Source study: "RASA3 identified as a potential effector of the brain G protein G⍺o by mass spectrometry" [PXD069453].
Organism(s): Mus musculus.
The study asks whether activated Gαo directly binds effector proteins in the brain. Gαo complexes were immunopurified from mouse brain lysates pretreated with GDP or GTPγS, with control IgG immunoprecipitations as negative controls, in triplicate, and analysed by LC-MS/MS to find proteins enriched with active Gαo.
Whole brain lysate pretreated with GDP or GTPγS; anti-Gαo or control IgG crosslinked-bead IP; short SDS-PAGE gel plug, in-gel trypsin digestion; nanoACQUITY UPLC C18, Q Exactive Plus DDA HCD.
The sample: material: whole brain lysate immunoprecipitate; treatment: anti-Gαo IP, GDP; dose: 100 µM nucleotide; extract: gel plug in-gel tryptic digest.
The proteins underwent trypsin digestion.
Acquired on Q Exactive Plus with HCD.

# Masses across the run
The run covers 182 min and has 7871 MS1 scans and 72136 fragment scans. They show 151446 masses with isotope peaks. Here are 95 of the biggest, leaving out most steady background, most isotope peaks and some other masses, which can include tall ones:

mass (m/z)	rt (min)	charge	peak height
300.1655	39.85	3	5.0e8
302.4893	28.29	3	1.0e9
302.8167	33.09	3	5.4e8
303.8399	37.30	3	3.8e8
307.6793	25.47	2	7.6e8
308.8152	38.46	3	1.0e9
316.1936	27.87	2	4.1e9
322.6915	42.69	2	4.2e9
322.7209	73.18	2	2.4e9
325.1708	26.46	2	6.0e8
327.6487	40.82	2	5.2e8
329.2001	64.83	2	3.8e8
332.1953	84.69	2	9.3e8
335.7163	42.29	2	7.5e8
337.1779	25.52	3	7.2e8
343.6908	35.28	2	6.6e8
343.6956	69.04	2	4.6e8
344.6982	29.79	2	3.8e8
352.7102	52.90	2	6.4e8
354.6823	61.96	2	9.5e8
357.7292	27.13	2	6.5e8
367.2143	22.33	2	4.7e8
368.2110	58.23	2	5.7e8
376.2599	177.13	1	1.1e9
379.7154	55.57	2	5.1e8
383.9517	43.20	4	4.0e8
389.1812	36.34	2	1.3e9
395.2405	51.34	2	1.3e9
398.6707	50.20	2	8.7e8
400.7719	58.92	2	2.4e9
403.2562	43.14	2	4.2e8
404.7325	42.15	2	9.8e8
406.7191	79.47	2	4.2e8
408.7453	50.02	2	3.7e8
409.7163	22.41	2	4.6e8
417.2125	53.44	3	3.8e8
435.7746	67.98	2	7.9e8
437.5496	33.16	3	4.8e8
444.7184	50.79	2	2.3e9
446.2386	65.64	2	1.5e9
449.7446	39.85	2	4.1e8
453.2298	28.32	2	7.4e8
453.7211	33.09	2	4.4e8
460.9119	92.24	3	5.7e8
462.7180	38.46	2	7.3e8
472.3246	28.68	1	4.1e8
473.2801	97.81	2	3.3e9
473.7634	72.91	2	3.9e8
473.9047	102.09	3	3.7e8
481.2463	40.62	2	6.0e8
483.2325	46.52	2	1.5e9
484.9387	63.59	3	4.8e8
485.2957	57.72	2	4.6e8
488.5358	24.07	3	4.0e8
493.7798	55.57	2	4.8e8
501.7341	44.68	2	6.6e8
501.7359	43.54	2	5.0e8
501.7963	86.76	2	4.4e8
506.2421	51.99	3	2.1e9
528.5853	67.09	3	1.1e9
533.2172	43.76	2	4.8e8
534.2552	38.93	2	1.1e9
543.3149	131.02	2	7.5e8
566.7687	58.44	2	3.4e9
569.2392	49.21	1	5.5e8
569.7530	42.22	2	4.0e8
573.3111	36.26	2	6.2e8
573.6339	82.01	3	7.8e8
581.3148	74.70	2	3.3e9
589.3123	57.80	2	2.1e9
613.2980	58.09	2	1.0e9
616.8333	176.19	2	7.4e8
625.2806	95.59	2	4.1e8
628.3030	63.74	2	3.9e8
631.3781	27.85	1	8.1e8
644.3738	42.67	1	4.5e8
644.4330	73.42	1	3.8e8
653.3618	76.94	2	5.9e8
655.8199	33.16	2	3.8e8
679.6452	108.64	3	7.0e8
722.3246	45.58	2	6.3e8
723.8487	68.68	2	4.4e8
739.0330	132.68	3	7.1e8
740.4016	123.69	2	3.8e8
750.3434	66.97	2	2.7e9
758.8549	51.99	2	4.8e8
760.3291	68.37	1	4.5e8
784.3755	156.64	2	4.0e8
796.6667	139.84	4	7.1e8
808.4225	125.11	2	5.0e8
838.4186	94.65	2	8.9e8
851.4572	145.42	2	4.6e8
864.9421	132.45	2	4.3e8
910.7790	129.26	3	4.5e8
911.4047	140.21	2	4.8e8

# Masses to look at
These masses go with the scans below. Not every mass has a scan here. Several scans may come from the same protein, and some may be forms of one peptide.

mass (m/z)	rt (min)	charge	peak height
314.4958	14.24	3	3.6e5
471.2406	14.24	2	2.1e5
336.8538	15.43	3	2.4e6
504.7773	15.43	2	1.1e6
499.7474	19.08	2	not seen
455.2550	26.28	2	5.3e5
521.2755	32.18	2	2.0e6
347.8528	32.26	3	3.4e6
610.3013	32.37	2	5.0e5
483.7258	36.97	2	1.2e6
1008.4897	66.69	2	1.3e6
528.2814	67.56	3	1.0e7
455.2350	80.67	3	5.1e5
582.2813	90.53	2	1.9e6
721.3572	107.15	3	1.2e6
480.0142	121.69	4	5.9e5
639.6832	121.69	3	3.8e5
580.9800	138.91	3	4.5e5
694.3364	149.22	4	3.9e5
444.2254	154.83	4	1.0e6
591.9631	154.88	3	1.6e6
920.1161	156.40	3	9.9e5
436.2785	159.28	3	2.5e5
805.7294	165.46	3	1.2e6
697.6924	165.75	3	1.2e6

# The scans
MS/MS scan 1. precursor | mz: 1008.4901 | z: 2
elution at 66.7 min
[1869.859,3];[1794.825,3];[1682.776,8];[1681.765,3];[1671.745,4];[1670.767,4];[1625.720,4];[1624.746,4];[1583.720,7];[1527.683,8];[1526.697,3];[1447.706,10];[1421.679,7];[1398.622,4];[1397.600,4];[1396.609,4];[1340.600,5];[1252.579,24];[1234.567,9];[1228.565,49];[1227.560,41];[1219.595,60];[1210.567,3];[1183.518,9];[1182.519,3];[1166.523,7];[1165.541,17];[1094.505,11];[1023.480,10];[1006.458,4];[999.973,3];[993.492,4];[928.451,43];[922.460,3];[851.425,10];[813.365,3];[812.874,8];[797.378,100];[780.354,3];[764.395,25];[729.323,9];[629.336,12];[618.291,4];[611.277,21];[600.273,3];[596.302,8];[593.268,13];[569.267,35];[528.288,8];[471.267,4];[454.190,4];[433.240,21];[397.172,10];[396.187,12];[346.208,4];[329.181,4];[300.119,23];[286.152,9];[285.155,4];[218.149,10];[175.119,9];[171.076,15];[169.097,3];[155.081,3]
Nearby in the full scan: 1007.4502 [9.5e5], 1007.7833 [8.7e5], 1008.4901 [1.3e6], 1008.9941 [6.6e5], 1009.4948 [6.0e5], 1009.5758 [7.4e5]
Peptide call: REPADLDPEAASPAYSQAK
Probability: 99%
Fragment annotation: 169.097 is internal PA, 218.149 is y(2), 286.152 is b(2), 329.181 is y(3)-17, 346.208 is y(3), 433.240 is y(4), 569.267 is b(5), 596.302 is y(5), 618.291 is internal PAYSQA, 764.395 is y(7), 780.354 is b(7)-17, 797.378 is b(7), 851.425 is y(8), 922.460 is y(9), 993.492 is y(10), 999.973 is precursor-17^2+, 1023.480 is b(9), 1094.505 is b(10), 1165.541 is b(11), 1219.595 is y(12), 1234.567 is b(12)-18, 1252.579 is b(12), 1447.706 is y(14), 1583.720 is b(15), 1670.767 is b(16), 1869.859 is b(18)

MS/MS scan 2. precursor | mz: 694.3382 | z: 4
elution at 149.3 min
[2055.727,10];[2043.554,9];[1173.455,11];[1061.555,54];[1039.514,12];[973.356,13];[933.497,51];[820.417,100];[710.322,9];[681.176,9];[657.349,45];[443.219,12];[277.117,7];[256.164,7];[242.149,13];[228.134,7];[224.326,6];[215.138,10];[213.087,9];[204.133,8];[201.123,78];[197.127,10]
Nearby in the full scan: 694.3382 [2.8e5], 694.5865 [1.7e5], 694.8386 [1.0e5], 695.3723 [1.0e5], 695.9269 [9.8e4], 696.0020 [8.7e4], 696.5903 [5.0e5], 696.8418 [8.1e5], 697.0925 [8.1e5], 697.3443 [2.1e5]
Peptide call: SLLDPSPHM[Oxidation]YEDAQLQIYTLMHR
Probability: 90%
Fragment annotation: 197.127 is internal TL-18, 201.123 is b(2), 213.087 is internal DP, 215.138 is internal TL, 242.149 is internal QL, 443.219 is y(3), 657.349 is y(5), 820.417 is y(6), 933.497 is y(7), 1061.555 is y(8)

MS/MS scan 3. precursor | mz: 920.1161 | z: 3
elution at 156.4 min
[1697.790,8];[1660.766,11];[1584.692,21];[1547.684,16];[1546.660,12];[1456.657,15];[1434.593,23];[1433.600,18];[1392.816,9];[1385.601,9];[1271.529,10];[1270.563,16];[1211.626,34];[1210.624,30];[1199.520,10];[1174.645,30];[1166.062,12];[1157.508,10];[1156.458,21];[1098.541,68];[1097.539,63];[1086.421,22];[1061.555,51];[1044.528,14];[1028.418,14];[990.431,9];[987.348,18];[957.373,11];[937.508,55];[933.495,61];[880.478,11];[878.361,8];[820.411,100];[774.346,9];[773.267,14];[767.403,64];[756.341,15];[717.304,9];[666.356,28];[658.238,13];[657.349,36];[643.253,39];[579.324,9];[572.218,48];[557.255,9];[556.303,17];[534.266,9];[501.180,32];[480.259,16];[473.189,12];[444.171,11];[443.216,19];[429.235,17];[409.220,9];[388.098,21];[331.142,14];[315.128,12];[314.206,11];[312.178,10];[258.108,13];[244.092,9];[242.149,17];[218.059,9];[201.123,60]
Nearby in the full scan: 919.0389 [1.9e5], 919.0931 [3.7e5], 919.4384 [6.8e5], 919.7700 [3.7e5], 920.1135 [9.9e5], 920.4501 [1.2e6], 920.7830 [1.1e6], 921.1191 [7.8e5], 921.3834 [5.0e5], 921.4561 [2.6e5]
Relative to scan 2, this peptide measures about 16.00 Da lighter. Shared peaks include that scan's b(2), y(3), y(5), y(6), y(7) and y(8).
Peptide call: SLLDPSPHMYEDAQLQIYTLMHR
Probability: 99%
Fragment annotation: 201.123 is b(2), 312.178 is y(2), 314.206 is b(3), 315.128 is internal DAQ, 429.235 is b(4), 443.216 is y(3), 444.171 is internal EDAQ, 556.303 is y(4), 657.349 is y(5), 820.411 is y(6), 933.495 is y(7), 1044.528 is y(8)-17, 1061.555 is y(8), 1174.645 is y(9), 1270.563 is b(11), 1385.601 is b(12), 1584.692 is b(14), 1697.790 is b(15)

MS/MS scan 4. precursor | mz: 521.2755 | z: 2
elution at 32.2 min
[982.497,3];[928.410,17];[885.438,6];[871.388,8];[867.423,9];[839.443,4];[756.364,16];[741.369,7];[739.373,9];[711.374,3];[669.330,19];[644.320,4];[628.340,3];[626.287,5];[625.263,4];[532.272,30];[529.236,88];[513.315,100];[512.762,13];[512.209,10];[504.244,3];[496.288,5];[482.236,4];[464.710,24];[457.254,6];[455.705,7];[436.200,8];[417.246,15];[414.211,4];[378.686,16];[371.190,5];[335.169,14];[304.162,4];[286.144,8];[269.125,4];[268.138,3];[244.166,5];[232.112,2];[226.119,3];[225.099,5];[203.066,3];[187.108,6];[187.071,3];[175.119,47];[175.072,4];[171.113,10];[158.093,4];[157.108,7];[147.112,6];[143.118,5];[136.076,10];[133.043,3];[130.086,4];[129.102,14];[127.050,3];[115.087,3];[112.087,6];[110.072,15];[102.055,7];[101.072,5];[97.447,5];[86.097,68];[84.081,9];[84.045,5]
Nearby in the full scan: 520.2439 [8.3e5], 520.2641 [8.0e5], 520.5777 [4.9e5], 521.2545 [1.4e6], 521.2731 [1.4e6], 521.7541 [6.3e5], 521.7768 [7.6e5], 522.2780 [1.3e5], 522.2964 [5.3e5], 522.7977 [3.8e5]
Peptide call: RQEDPLQR
Probability: 99%
Fragment annotation: 84.045 is imm(E-18), 86.097 is imm(L/I), 101.072 is imm(Q), 102.055 is imm(E), 112.087 is imm(R-17), 157.108 is y(1)-18, 158.093 is y(1)-17, 175.119 is y(1), 268.138 is b(2)-17, 414.211 is b(3), 496.288 is y(4)-17, 512.209 is b(4)-17, 512.762 is precursor-17^2+, 513.315 is y(4), 529.236 is b(4), 626.287 is b(5), 628.340 is y(5), 711.374 is a(6), 739.373 is b(6), 867.423 is b(7), 885.438 is y(7)

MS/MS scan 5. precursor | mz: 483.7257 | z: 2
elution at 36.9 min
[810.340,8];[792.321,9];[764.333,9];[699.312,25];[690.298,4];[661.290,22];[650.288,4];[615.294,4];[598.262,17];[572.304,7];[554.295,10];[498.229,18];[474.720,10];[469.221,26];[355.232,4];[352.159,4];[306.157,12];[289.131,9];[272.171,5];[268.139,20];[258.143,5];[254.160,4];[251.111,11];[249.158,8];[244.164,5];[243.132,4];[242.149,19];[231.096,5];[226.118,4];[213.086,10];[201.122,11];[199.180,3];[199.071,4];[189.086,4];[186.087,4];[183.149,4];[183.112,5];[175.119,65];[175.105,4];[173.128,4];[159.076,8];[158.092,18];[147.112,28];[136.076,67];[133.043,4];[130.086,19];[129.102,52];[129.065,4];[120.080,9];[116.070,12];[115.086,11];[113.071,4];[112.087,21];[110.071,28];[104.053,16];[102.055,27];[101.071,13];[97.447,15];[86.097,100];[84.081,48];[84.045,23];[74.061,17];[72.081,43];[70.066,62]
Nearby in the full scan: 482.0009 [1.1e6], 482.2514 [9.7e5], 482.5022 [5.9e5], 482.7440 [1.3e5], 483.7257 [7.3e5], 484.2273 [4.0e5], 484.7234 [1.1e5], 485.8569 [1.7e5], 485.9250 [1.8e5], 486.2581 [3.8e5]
Peptide call: [Gln->pyro-Glu]-QRTEYMR
Probability: 99%
Fragment annotation: 74.061 is imm(T), 84.045 is a(1), 101.071 is imm(Q), 102.055 is imm(E), 104.053 is imm(M), 112.087 is imm(R-17), 136.076 is imm(Y), 158.092 is y(1)-17, 175.119 is y(1), 251.111 is b(2)-17, 268.139 is b(2), 289.131 is y(2)-17, 306.157 is y(2), 352.159 is b(3)-17, 469.221 is y(3), 474.720 is precursor-18^2+, 498.229 is b(4), 598.262 is y(4), 661.290 is b(5), 699.312 is y(5)

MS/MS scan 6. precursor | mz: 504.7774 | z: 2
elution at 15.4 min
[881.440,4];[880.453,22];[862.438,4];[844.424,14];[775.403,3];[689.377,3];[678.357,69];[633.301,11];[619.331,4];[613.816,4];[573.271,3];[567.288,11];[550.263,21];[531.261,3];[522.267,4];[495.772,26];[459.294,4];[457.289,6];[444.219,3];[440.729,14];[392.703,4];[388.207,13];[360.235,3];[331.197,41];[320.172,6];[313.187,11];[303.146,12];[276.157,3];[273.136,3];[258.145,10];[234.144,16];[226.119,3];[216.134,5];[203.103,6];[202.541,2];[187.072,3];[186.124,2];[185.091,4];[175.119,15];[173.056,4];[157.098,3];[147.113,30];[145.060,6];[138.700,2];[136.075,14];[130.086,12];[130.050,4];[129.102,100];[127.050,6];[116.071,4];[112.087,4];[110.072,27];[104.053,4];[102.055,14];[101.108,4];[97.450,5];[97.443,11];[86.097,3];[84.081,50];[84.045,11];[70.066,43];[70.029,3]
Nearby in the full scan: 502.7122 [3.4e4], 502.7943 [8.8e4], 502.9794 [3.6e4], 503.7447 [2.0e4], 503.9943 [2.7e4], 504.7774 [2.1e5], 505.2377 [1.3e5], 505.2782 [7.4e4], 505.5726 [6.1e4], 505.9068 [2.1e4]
Peptide call: YRTEKPSK
Probability: 99%
Fragment annotation: 70.066 is imm(P), 84.045 is imm(E-18), 84.081 is imm(K-17), 101.108 is imm(K), 102.055 is imm(E), 112.087 is imm(R-17), 129.102 is y(1)-18, 130.086 is y(1)-17, 136.075 is imm(Y), 147.113 is y(1), 157.098 is internal PS-28, 185.091 is internal PS, 216.134 is y(2)-18, 234.144 is y(2), 258.145 is internal EK, 303.146 is b(2)-17, 313.187 is y(3)-18, 320.172 is b(2), 331.197 is y(3), 388.207 is b(6)^2+, 459.294 is y(4), 495.772 is precursor-18^2+, 522.267 is a(4), 550.263 is b(4), 678.357 is b(5), 689.377 is y(6), 775.403 is b(6), 844.424 is b(7)-18, 862.438 is b(7)

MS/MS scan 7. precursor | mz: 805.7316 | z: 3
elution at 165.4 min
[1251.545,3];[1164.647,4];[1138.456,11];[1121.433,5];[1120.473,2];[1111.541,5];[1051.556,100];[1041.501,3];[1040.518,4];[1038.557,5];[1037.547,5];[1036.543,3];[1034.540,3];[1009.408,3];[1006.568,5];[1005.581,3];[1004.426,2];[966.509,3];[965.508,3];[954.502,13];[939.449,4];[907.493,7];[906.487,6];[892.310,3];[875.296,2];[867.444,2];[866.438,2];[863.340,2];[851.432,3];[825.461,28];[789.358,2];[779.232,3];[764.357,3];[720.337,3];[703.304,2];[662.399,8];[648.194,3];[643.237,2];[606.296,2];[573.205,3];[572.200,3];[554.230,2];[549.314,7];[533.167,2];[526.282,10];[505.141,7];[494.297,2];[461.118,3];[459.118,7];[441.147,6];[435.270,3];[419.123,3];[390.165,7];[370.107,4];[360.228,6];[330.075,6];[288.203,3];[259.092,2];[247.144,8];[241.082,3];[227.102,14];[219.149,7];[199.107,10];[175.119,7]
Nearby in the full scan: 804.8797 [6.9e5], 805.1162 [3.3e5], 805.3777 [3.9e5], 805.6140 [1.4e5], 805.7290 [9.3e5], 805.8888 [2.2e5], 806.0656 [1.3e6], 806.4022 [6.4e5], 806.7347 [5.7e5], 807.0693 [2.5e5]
Peptide call: VFIMDNC[Carbamidomethyl]EELIPEYLNFIR
Probability: 99%
Fragment annotation: 175.119 is y(1), 199.107 is internal PE-28, 219.149 is a(2), 227.102 is internal PE, 241.082 is internal EE-18, 247.144 is b(2), 259.092 is internal EE, 288.203 is y(2), 360.228 is b(3), 390.165 is internal PEY, 419.123 is internal C[Carbamidomethyl]EE, 435.270 is y(3), 526.282 is y(8)^2+, 533.167 is internal NC[Carbamidomethyl]EE, 549.314 is y(4), 606.296 is b(5), 662.399 is y(5), 720.337 is b(6), 764.357 is internal PEYLNF, 825.461 is y(6), 863.340 is b(7)-17, 954.502 is y(7), 1009.408 is b(8), 1051.556 is y(8), 1121.433 is b(9)-17, 1138.456 is b(9), 1164.647 is y(9), 1251.545 is b(10)

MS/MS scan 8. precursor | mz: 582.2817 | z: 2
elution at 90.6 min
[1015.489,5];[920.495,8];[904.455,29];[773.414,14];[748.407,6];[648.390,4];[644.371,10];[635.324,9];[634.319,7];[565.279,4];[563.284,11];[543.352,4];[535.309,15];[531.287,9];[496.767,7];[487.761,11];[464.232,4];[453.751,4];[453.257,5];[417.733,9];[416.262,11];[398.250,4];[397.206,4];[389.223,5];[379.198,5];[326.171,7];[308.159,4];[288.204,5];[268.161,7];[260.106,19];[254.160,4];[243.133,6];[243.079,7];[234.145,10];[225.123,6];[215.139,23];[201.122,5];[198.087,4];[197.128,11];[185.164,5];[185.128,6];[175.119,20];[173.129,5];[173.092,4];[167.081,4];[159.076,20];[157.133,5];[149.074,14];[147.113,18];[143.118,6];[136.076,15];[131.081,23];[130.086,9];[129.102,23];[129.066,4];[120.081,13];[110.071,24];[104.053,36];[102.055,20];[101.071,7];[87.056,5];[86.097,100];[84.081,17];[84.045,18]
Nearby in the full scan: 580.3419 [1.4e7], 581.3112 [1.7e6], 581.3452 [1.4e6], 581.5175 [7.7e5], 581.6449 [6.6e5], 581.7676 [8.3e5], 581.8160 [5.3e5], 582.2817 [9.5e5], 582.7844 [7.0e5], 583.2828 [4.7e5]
Peptide call: MQMEIDQLR
Probability: 99%
Fragment annotation: 84.045 is imm(E-18), 86.097 is imm(L/I), 101.071 is imm(Q), 102.055 is imm(E), 104.053 is imm(M), 175.119 is y(1), 243.079 is b(2)-17, 260.106 is b(2), 288.204 is y(2), 398.250 is y(3)-18, 416.262 is y(3), 531.287 is y(4), 644.371 is y(5), 773.414 is y(6), 904.455 is y(7), 1015.489 is y(8)-17

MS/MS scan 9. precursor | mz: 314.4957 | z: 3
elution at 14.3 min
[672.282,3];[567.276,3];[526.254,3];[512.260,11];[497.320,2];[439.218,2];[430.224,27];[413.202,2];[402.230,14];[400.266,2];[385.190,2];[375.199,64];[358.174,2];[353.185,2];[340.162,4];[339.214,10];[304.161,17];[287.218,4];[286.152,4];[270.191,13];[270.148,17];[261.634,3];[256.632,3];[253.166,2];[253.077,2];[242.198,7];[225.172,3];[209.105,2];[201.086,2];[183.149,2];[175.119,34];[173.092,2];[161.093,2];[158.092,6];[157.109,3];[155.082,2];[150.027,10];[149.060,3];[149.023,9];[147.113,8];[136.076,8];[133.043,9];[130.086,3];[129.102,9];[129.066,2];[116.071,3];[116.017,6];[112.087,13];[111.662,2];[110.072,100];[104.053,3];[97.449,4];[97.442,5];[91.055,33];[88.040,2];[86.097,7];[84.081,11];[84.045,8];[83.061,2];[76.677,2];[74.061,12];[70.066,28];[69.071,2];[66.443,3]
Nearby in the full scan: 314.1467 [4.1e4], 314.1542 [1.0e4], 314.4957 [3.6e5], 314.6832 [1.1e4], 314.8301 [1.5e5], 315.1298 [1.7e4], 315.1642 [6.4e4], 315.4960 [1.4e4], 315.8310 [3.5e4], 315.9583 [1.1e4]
Peptide call: RLC[Carbamidomethyl]HAER
Probability: 99%
Fragment annotation: 84.045 is imm(E-18), 86.097 is imm(L/I), 110.072 is imm(H), 112.087 is imm(R-17), 133.043 is imm(C(cam)), 157.109 is y(1)-18, 158.092 is y(1)-17, 173.092 is internal AE-28, 175.119 is y(1), 201.086 is internal AE, 209.105 is internal HA, 242.198 is a(2), 253.166 is b(2)-17, 256.632 is y(4)^2+, 270.191 is b(2), 286.152 is y(2)-18, 304.161 is y(2), 358.174 is y(3)-17, 375.199 is y(3), 402.230 is a(3), 413.202 is b(3)-17, 430.224 is b(3), 512.260 is y(4), 567.276 is b(4), 672.282 is y(5)

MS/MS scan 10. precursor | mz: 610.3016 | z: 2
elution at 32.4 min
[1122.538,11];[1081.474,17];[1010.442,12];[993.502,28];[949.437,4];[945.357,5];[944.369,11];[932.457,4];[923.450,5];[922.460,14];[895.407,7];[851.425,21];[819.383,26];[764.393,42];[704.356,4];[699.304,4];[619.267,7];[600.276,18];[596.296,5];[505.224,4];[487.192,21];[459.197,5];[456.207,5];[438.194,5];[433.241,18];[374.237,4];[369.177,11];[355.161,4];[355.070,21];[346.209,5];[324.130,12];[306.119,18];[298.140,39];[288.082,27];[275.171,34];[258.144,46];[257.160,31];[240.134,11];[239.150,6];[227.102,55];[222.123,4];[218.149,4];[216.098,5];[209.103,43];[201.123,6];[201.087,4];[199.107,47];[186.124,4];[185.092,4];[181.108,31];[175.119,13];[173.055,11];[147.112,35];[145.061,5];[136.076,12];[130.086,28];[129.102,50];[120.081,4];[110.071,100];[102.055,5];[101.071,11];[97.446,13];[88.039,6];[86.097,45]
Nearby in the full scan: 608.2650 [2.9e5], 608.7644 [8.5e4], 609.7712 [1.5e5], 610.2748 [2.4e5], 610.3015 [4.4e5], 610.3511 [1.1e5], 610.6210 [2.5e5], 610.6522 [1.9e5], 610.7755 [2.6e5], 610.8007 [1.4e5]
Relative to scan 1, this peptide measures about 796.38 Da lighter. Shared peaks include scan 1's y(2), y(3), y(4), y(7), y(8), y(9) and y(10). Moved by the same mass: scan 1's b(9) to 227.102 (b(2) here), b(12) to 456.207 (b(5) here).
Peptide call: PEAASPAYSQAK
Probability: 99%
Fragment annotation: 101.071 is imm(Q), 102.055 is imm(E), 129.102 is y(1)-18, 130.086 is y(1)-17, 136.076 is imm(Y), 147.112 is y(1), 199.107 is a(2), 201.123 is y(2)-17, 218.149 is y(2), 227.102 is b(2), 298.140 is b(3), 346.209 is y(3), 369.177 is b(4), 433.241 is y(4), 438.194 is b(5)-18, 456.207 is b(5), 764.393 is y(7), 851.425 is y(8), 922.460 is y(9), 993.502 is y(10), 1122.538 is y(11)

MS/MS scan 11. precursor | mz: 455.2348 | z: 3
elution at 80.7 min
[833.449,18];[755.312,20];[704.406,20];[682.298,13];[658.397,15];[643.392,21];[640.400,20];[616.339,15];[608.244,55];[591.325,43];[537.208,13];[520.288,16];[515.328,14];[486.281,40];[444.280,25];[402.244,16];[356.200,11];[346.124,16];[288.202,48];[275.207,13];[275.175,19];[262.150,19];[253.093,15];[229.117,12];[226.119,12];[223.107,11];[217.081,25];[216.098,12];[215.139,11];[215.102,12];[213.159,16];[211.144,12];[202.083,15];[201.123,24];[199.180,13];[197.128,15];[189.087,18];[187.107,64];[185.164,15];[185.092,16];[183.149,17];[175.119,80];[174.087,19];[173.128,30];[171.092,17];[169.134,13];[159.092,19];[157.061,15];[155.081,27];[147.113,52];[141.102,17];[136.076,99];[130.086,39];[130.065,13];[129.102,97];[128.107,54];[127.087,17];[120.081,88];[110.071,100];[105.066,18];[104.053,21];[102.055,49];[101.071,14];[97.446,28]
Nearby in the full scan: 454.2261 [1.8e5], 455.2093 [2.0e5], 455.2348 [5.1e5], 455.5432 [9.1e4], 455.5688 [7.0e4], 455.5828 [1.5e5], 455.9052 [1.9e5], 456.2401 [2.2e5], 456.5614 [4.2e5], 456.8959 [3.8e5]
Peptide call: NSLSEEIANMKK
Probability: 90%
Fragment annotation: 102.055 is imm(E), 104.053 is imm(M), 129.102 is y(1)-18, 130.086 is y(1)-17, 147.113 is y(1), 174.087 is a(2), 202.083 is b(2), 275.207 is y(2), 520.288 is y(4), 591.325 is y(5), 704.406 is y(6), 833.449 is y(7)

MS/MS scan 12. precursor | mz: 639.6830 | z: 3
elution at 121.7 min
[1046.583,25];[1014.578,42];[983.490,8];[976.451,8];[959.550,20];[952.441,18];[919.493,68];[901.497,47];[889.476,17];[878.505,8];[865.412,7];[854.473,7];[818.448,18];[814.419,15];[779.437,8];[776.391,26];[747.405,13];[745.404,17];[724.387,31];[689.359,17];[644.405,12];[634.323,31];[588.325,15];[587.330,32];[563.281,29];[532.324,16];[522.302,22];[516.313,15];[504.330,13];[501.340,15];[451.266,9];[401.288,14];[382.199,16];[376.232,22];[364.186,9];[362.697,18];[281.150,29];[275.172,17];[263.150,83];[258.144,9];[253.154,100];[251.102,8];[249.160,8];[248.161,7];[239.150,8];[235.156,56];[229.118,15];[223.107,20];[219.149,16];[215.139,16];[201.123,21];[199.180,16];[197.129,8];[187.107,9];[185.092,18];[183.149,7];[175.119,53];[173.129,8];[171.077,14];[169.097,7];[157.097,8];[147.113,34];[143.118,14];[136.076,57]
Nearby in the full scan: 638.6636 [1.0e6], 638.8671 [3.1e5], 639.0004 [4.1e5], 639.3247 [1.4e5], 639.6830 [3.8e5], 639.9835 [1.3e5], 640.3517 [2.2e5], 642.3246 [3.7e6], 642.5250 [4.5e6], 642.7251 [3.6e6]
Peptide call: VRFPSHFSSDLKDLLR
Probability: 99%
Fragment annotation: 175.119 is y(1), 239.150 is b(2)-17, 362.697 is b(6)^2+, 401.288 is y(3), 516.313 is y(4), 587.330 is b(5), 588.325 is y(10)-18^2+, 644.405 is y(5), 724.387 is b(6), 959.550 is y(8), 1046.583 is y(9)

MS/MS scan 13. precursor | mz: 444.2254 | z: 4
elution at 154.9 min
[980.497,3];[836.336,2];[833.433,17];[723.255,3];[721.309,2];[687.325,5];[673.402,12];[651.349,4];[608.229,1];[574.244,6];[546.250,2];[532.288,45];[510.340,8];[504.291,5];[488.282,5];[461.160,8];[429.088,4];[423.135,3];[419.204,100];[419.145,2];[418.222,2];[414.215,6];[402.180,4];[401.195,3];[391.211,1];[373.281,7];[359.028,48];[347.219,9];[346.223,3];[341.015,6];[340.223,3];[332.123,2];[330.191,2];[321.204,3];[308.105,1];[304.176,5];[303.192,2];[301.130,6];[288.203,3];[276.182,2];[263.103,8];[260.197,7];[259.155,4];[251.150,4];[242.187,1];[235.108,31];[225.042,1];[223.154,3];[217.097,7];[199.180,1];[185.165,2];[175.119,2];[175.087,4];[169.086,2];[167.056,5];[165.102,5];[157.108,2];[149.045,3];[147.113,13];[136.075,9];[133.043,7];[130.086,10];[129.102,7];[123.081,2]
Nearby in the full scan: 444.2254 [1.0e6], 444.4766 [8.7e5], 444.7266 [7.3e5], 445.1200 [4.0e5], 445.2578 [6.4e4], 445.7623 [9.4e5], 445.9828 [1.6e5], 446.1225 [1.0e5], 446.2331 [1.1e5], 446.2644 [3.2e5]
Peptide call: RFDLFDFC[Carbamidomethyl]YHLLK
Probability: 99%
Fragment annotation: 129.102 is y(1)-18, 130.086 is y(1)-17, 133.043 is imm(C(cam)), 136.075 is imm(Y), 147.113 is y(1), 223.154 is internal HL-28, 235.108 is internal FD-28, 242.187 is y(2)-18, 251.150 is internal HL, 260.197 is y(2), 263.103 is internal FD, 276.182 is a(2), 301.130 is internal YH, 304.176 is b(2), 308.105 is internal FC[Carbamidomethyl], 373.281 is y(3), 391.211 is a(3), 401.195 is b(3)-18, 402.180 is b(3)-17, 414.215 is internal YHL, 419.204 is b(3), 423.135 is internal DFC[Carbamidomethyl], 461.160 is internal C[Carbamidomethyl]YH, 504.291 is a(4), 510.340 is y(4), 532.288 is b(4), 574.244 is internal C[Carbamidomethyl]YHL, 608.229 is internal FC[Carbamidomethyl]YH, 673.402 is y(5), 833.433 is y(6), 980.497 is y(7)

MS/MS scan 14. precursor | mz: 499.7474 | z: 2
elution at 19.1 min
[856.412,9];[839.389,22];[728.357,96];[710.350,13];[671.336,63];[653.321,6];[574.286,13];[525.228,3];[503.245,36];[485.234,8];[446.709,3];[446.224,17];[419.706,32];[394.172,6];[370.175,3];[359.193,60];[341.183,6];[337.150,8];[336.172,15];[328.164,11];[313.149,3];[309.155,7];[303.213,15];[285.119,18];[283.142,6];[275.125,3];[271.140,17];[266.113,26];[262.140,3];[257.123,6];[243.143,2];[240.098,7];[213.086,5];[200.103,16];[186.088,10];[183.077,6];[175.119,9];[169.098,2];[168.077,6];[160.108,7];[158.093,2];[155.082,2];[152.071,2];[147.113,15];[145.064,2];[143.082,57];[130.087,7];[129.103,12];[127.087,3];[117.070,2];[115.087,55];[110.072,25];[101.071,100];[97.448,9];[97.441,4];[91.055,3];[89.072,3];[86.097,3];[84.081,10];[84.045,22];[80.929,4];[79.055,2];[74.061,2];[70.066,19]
Peptide call: AAQGPAGSPDK
Probability: 99%
Fragment annotation: 70.066 is imm(P), 84.045 is imm(Q-17), 84.081 is imm(K-17), 101.071 is imm(Q), 115.087 is a(2), 127.087 is internal GP-28, 129.103 is y(1)-18, 130.087 is y(1)-17, 143.082 is b(2), 147.113 is y(1), 155.082 is internal GP, 158.093 is internal QG-28, 169.098 is internal PA, 186.088 is internal QG, 200.103 is internal AQ, 213.086 is internal PD, 243.143 is a(3), 257.123 is internal AQG, 262.140 is y(2), 271.140 is b(3), 283.142 is internal QGP, 313.149 is internal PAGS, 328.164 is b(4), 336.172 is y(7)^2+, 341.183 is y(3)-18, 359.193 is y(3), 419.706 is y(9)-18^2+, 446.224 is y(4), 485.234 is y(5)-18, 503.245 is y(5), 525.228 is internal PAGSPD, 574.286 is y(6), 653.321 is y(7)-18, 671.336 is y(7), 710.350 is y(8)-18, 728.357 is y(8), 839.389 is y(9)-17, 856.412 is y(9)

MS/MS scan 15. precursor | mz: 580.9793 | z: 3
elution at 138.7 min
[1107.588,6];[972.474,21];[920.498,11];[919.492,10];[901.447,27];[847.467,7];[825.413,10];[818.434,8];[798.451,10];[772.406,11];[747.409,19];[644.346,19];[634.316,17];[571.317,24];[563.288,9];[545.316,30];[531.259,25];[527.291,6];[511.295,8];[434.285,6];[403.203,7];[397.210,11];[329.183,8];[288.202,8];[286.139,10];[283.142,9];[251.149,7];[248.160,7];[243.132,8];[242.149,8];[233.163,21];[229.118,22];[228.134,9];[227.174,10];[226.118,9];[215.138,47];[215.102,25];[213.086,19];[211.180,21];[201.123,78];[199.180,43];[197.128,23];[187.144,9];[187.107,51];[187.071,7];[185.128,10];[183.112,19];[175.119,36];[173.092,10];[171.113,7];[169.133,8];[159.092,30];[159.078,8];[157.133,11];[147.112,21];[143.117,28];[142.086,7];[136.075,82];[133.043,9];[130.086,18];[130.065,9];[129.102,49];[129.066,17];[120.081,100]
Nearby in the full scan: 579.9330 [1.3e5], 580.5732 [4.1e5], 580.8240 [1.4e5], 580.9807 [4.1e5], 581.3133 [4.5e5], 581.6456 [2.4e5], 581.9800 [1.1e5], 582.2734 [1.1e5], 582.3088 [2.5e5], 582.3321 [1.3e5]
Peptide call: DVILTNLAEQLQNNR
Probability: 99%
Fragment annotation: 175.119 is y(1), 187.107 is a(2), 215.102 is b(2), 403.203 is y(3), 531.259 is y(4), 644.346 is y(5), 772.406 is y(6), 901.447 is y(7), 972.474 is y(8)

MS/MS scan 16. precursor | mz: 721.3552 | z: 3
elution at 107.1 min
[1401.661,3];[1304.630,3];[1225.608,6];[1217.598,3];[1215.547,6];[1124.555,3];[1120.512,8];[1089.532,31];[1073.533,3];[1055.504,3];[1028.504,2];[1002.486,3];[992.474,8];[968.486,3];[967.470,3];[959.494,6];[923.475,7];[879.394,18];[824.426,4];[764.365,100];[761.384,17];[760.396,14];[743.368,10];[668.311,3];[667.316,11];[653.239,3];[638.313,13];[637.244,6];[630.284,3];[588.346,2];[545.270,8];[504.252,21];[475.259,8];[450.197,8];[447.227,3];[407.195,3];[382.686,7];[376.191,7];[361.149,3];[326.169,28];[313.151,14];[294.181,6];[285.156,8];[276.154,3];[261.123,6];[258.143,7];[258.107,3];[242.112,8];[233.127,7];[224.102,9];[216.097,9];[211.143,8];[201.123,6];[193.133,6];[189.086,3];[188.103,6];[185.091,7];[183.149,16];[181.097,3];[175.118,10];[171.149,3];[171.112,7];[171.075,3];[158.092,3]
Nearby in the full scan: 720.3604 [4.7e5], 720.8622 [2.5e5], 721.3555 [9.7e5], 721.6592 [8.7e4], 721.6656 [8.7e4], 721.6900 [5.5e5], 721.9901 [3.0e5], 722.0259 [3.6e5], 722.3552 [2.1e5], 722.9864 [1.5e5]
Peptide call: YSQAPTLPSGAPLDPYGAGSGR
Probability: 99%
Fragment annotation: 158.092 is y(1)-17, 175.118 is y(1), 183.149 is internal LP-28, 185.091 is internal PS, 188.103 is internal SQ-28, 211.143 is internal LP, 216.097 is internal SQ, 224.102 is internal PSG-18, 233.127 is internal PY-28, 242.112 is internal PSG, 261.123 is internal PY, 313.151 is internal PSGA, 326.169 is internal PLD, 361.149 is b(3)-18, 376.191 is y(4), 382.686 is y(8)^2+, 447.227 is y(5), 450.197 is b(4), 504.252 is y(6), 545.270 is y(11)^2+, 630.284 is b(6)-18, 667.316 is y(7), 743.368 is b(7)-18, 761.384 is b(7), 764.365 is y(8), 879.394 is y(9), 992.474 is y(10), 1002.486 is b(10), 1055.504 is b(11)-18, 1073.533 is b(11), 1089.532 is y(11), 1217.598 is y(13), 1304.630 is y(14), 1401.661 is y(15)

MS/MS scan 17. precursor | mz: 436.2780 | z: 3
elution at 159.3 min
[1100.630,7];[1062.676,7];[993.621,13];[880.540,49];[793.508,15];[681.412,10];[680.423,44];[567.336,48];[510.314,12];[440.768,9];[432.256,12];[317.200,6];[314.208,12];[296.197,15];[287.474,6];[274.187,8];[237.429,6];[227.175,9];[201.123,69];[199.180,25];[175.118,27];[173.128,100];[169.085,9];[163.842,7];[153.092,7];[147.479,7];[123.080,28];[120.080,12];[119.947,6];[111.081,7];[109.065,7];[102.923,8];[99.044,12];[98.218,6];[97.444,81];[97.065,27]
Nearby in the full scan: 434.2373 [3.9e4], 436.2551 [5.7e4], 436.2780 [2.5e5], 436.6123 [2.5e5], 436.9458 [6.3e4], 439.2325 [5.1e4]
Peptide call: LSILSLLGHVVR
Probability: 99%
Fragment annotation: 173.128 is a(2), 175.118 is y(1), 199.180 is internal IL-28, 201.123 is b(2), 227.175 is internal IL, 274.187 is y(2), 296.197 is b(3)-18, 314.208 is b(3), 432.256 is y(8)-17^2+, 440.768 is y(8)^2+, 510.314 is y(4), 567.336 is y(5), 680.423 is y(6), 793.508 is y(7), 880.540 is y(8), 993.621 is y(9)

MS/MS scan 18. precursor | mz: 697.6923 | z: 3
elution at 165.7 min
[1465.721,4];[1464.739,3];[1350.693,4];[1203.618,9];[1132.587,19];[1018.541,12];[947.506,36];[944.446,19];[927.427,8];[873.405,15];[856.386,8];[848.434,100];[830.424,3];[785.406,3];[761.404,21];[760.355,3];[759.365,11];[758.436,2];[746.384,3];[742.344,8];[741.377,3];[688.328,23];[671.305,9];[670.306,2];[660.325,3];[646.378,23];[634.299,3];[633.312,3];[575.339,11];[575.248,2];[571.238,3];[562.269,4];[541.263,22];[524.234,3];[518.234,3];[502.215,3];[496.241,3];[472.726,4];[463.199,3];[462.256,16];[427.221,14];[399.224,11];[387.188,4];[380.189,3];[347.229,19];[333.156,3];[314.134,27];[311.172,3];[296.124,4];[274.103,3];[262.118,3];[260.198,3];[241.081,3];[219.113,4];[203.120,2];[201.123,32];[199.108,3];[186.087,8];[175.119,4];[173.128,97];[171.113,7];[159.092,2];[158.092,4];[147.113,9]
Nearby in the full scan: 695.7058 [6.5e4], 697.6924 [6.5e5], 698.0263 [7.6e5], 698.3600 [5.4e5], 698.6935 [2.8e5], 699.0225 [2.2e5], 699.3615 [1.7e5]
Peptide call: TVPTDINFANAVSDALDSLK
Probability: 99%
Fragment annotation: 147.113 is y(1), 158.092 is internal AN-28, 171.113 is internal AV, 173.128 is a(2), 186.087 is internal AN, 199.108 is internal PT, 201.123 is b(2), 219.113 is internal FA, 260.198 is y(2), 262.118 is internal NF, 274.103 is internal SDA, 296.124 is internal PTD-18, 314.134 is internal PTD, 333.156 is internal NFA, 347.229 is y(3), 387.188 is internal SDAL, 399.224 is b(4), 427.221 is internal PTDI, 462.256 is y(4), 496.241 is b(5)-18, 541.263 is internal PTDIN, 575.339 is y(5), 646.378 is y(6), 688.328 is internal PTDINF, 741.377 is b(7), 761.404 is y(7), 830.424 is y(8)-18, 848.434 is y(8), 947.506 is y(9), 1018.541 is y(10), 1132.587 is y(11), 1203.618 is y(12), 1350.693 is y(13), 1464.739 is y(14)

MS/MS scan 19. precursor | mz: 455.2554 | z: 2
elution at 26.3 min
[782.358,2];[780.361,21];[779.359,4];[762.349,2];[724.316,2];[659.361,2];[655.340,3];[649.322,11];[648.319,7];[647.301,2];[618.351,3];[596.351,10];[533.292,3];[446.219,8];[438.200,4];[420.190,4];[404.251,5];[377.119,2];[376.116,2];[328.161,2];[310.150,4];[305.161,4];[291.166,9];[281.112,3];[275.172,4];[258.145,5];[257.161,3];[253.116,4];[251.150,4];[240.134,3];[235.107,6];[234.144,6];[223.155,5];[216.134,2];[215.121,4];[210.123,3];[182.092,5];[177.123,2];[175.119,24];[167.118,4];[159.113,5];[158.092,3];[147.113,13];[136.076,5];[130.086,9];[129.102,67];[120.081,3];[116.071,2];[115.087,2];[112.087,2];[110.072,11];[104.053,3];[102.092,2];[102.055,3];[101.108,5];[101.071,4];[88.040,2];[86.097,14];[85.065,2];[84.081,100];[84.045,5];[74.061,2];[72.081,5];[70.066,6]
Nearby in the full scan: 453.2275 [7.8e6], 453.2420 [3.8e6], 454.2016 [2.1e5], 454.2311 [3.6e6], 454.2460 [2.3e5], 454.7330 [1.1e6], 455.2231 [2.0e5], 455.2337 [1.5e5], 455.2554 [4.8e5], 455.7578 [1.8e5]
Peptide call: KYTELQK
Probability: 90%
Fragment annotation: 74.061 is imm(T), 84.045 is imm(E-18), 84.081 is imm(K-17), 86.097 is imm(L/I), 101.071 is imm(Q), 101.108 is a(1), 102.055 is imm(E), 129.102 is y(1)-18, 130.086 is y(1)-17, 136.076 is imm(Y), 147.113 is y(1), 253.116 is b(4)-17^2+, 257.161 is y(2)-18, 258.145 is y(2)-17, 275.172 is y(2), 618.351 is y(5)

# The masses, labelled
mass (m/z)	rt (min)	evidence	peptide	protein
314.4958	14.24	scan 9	RLC[Carbamidomethyl]HAER	Cyfip2 (or a close relative)
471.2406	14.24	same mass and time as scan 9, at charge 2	RLC[Carbamidomethyl]HAER	Cyfip2 (or a close relative)
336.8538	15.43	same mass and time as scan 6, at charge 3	YRTEKPSK	Srcin1
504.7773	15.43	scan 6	YRTEKPSK	Srcin1
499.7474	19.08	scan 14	AAQGPAGSPDK	Srcin1
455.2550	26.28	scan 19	KYTELQK	Zwint
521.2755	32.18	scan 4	RQEDPLQR	Srcin1
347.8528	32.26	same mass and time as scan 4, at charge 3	RQEDPLQR	Srcin1
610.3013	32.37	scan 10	PEAASPAYSQAK	Myo18a (or a close relative)
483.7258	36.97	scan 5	[Gln->pyro-Glu]-QRTEYMR	Srcin1
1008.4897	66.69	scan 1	REPADLDPEAASPAYSQAK	Myo18a
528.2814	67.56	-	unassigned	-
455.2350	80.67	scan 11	NSLSEEIANMKK	Ppfia3
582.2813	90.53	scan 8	MQMEIDQLR	Ppfia3
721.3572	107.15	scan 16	YSQAPTLPSGAPLDPYGAGSGR	Ppfia3
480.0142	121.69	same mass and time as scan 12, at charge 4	VRFPSHFSSDLKDLLR	Prkaca (or a close relative)
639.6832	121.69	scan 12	VRFPSHFSSDLKDLLR	Prkaca (or a close relative)
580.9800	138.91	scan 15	DVILTNLAEQLQNNR	Hectd4
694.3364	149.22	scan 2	SLLDPSPHM[Oxidation]YEDAQLQIYTLMHR	Rgs17
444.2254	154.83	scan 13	RFDLFDFC[Carbamidomethyl]YHLLK	Cyfip2
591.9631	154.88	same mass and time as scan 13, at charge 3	RFDLFDFC[Carbamidomethyl]YHLLK	Cyfip2
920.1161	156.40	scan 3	SLLDPSPHMYEDAQLQIYTLMHR	Rgs17
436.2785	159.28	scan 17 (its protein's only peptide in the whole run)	LSILSLLGHVVR	Tsc1 (rests on one peptide)
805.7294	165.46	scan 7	VFIMDNC[Carbamidomethyl]EELIPEYLNFIR	Hsp90aa1
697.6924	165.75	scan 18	TVPTDINFANAVSDALDSLK	Enpp6

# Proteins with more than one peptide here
- Scans 1 and 10: 2 peptides of Isoform 6 of Unconventional myosin-XVIIIa (Myo18a, Q9JMH9-6). These scans cover residues 329-347 of its 2062 residues. 1 of the peptides could also come from a close relative.
- Scans 4, 5, 6 and 14: 4 peptides of SRC kinase signaling inhibitor 1 (Srcin1, Q9QWI6). These scans cover residues 770-777, 1062-1069, 1178-1188 and 1194-1200 of its 1250 residues.
- Scans 8, 11 and 16: 3 peptides of Liprin-alpha-3 (Ppfia3, P60469). These scans cover residues 460-471, 490-498 and 518-539 of its 1194 residues.
- Scans 9 and 13: 2 peptides of Cytoplasmic FMR1-interacting protein 2 (Cyfip2, Q5SQX6). These scans cover residues 142-148 and 1172-1184 of its 1253 residues. 1 of the peptides could also come from a close relative.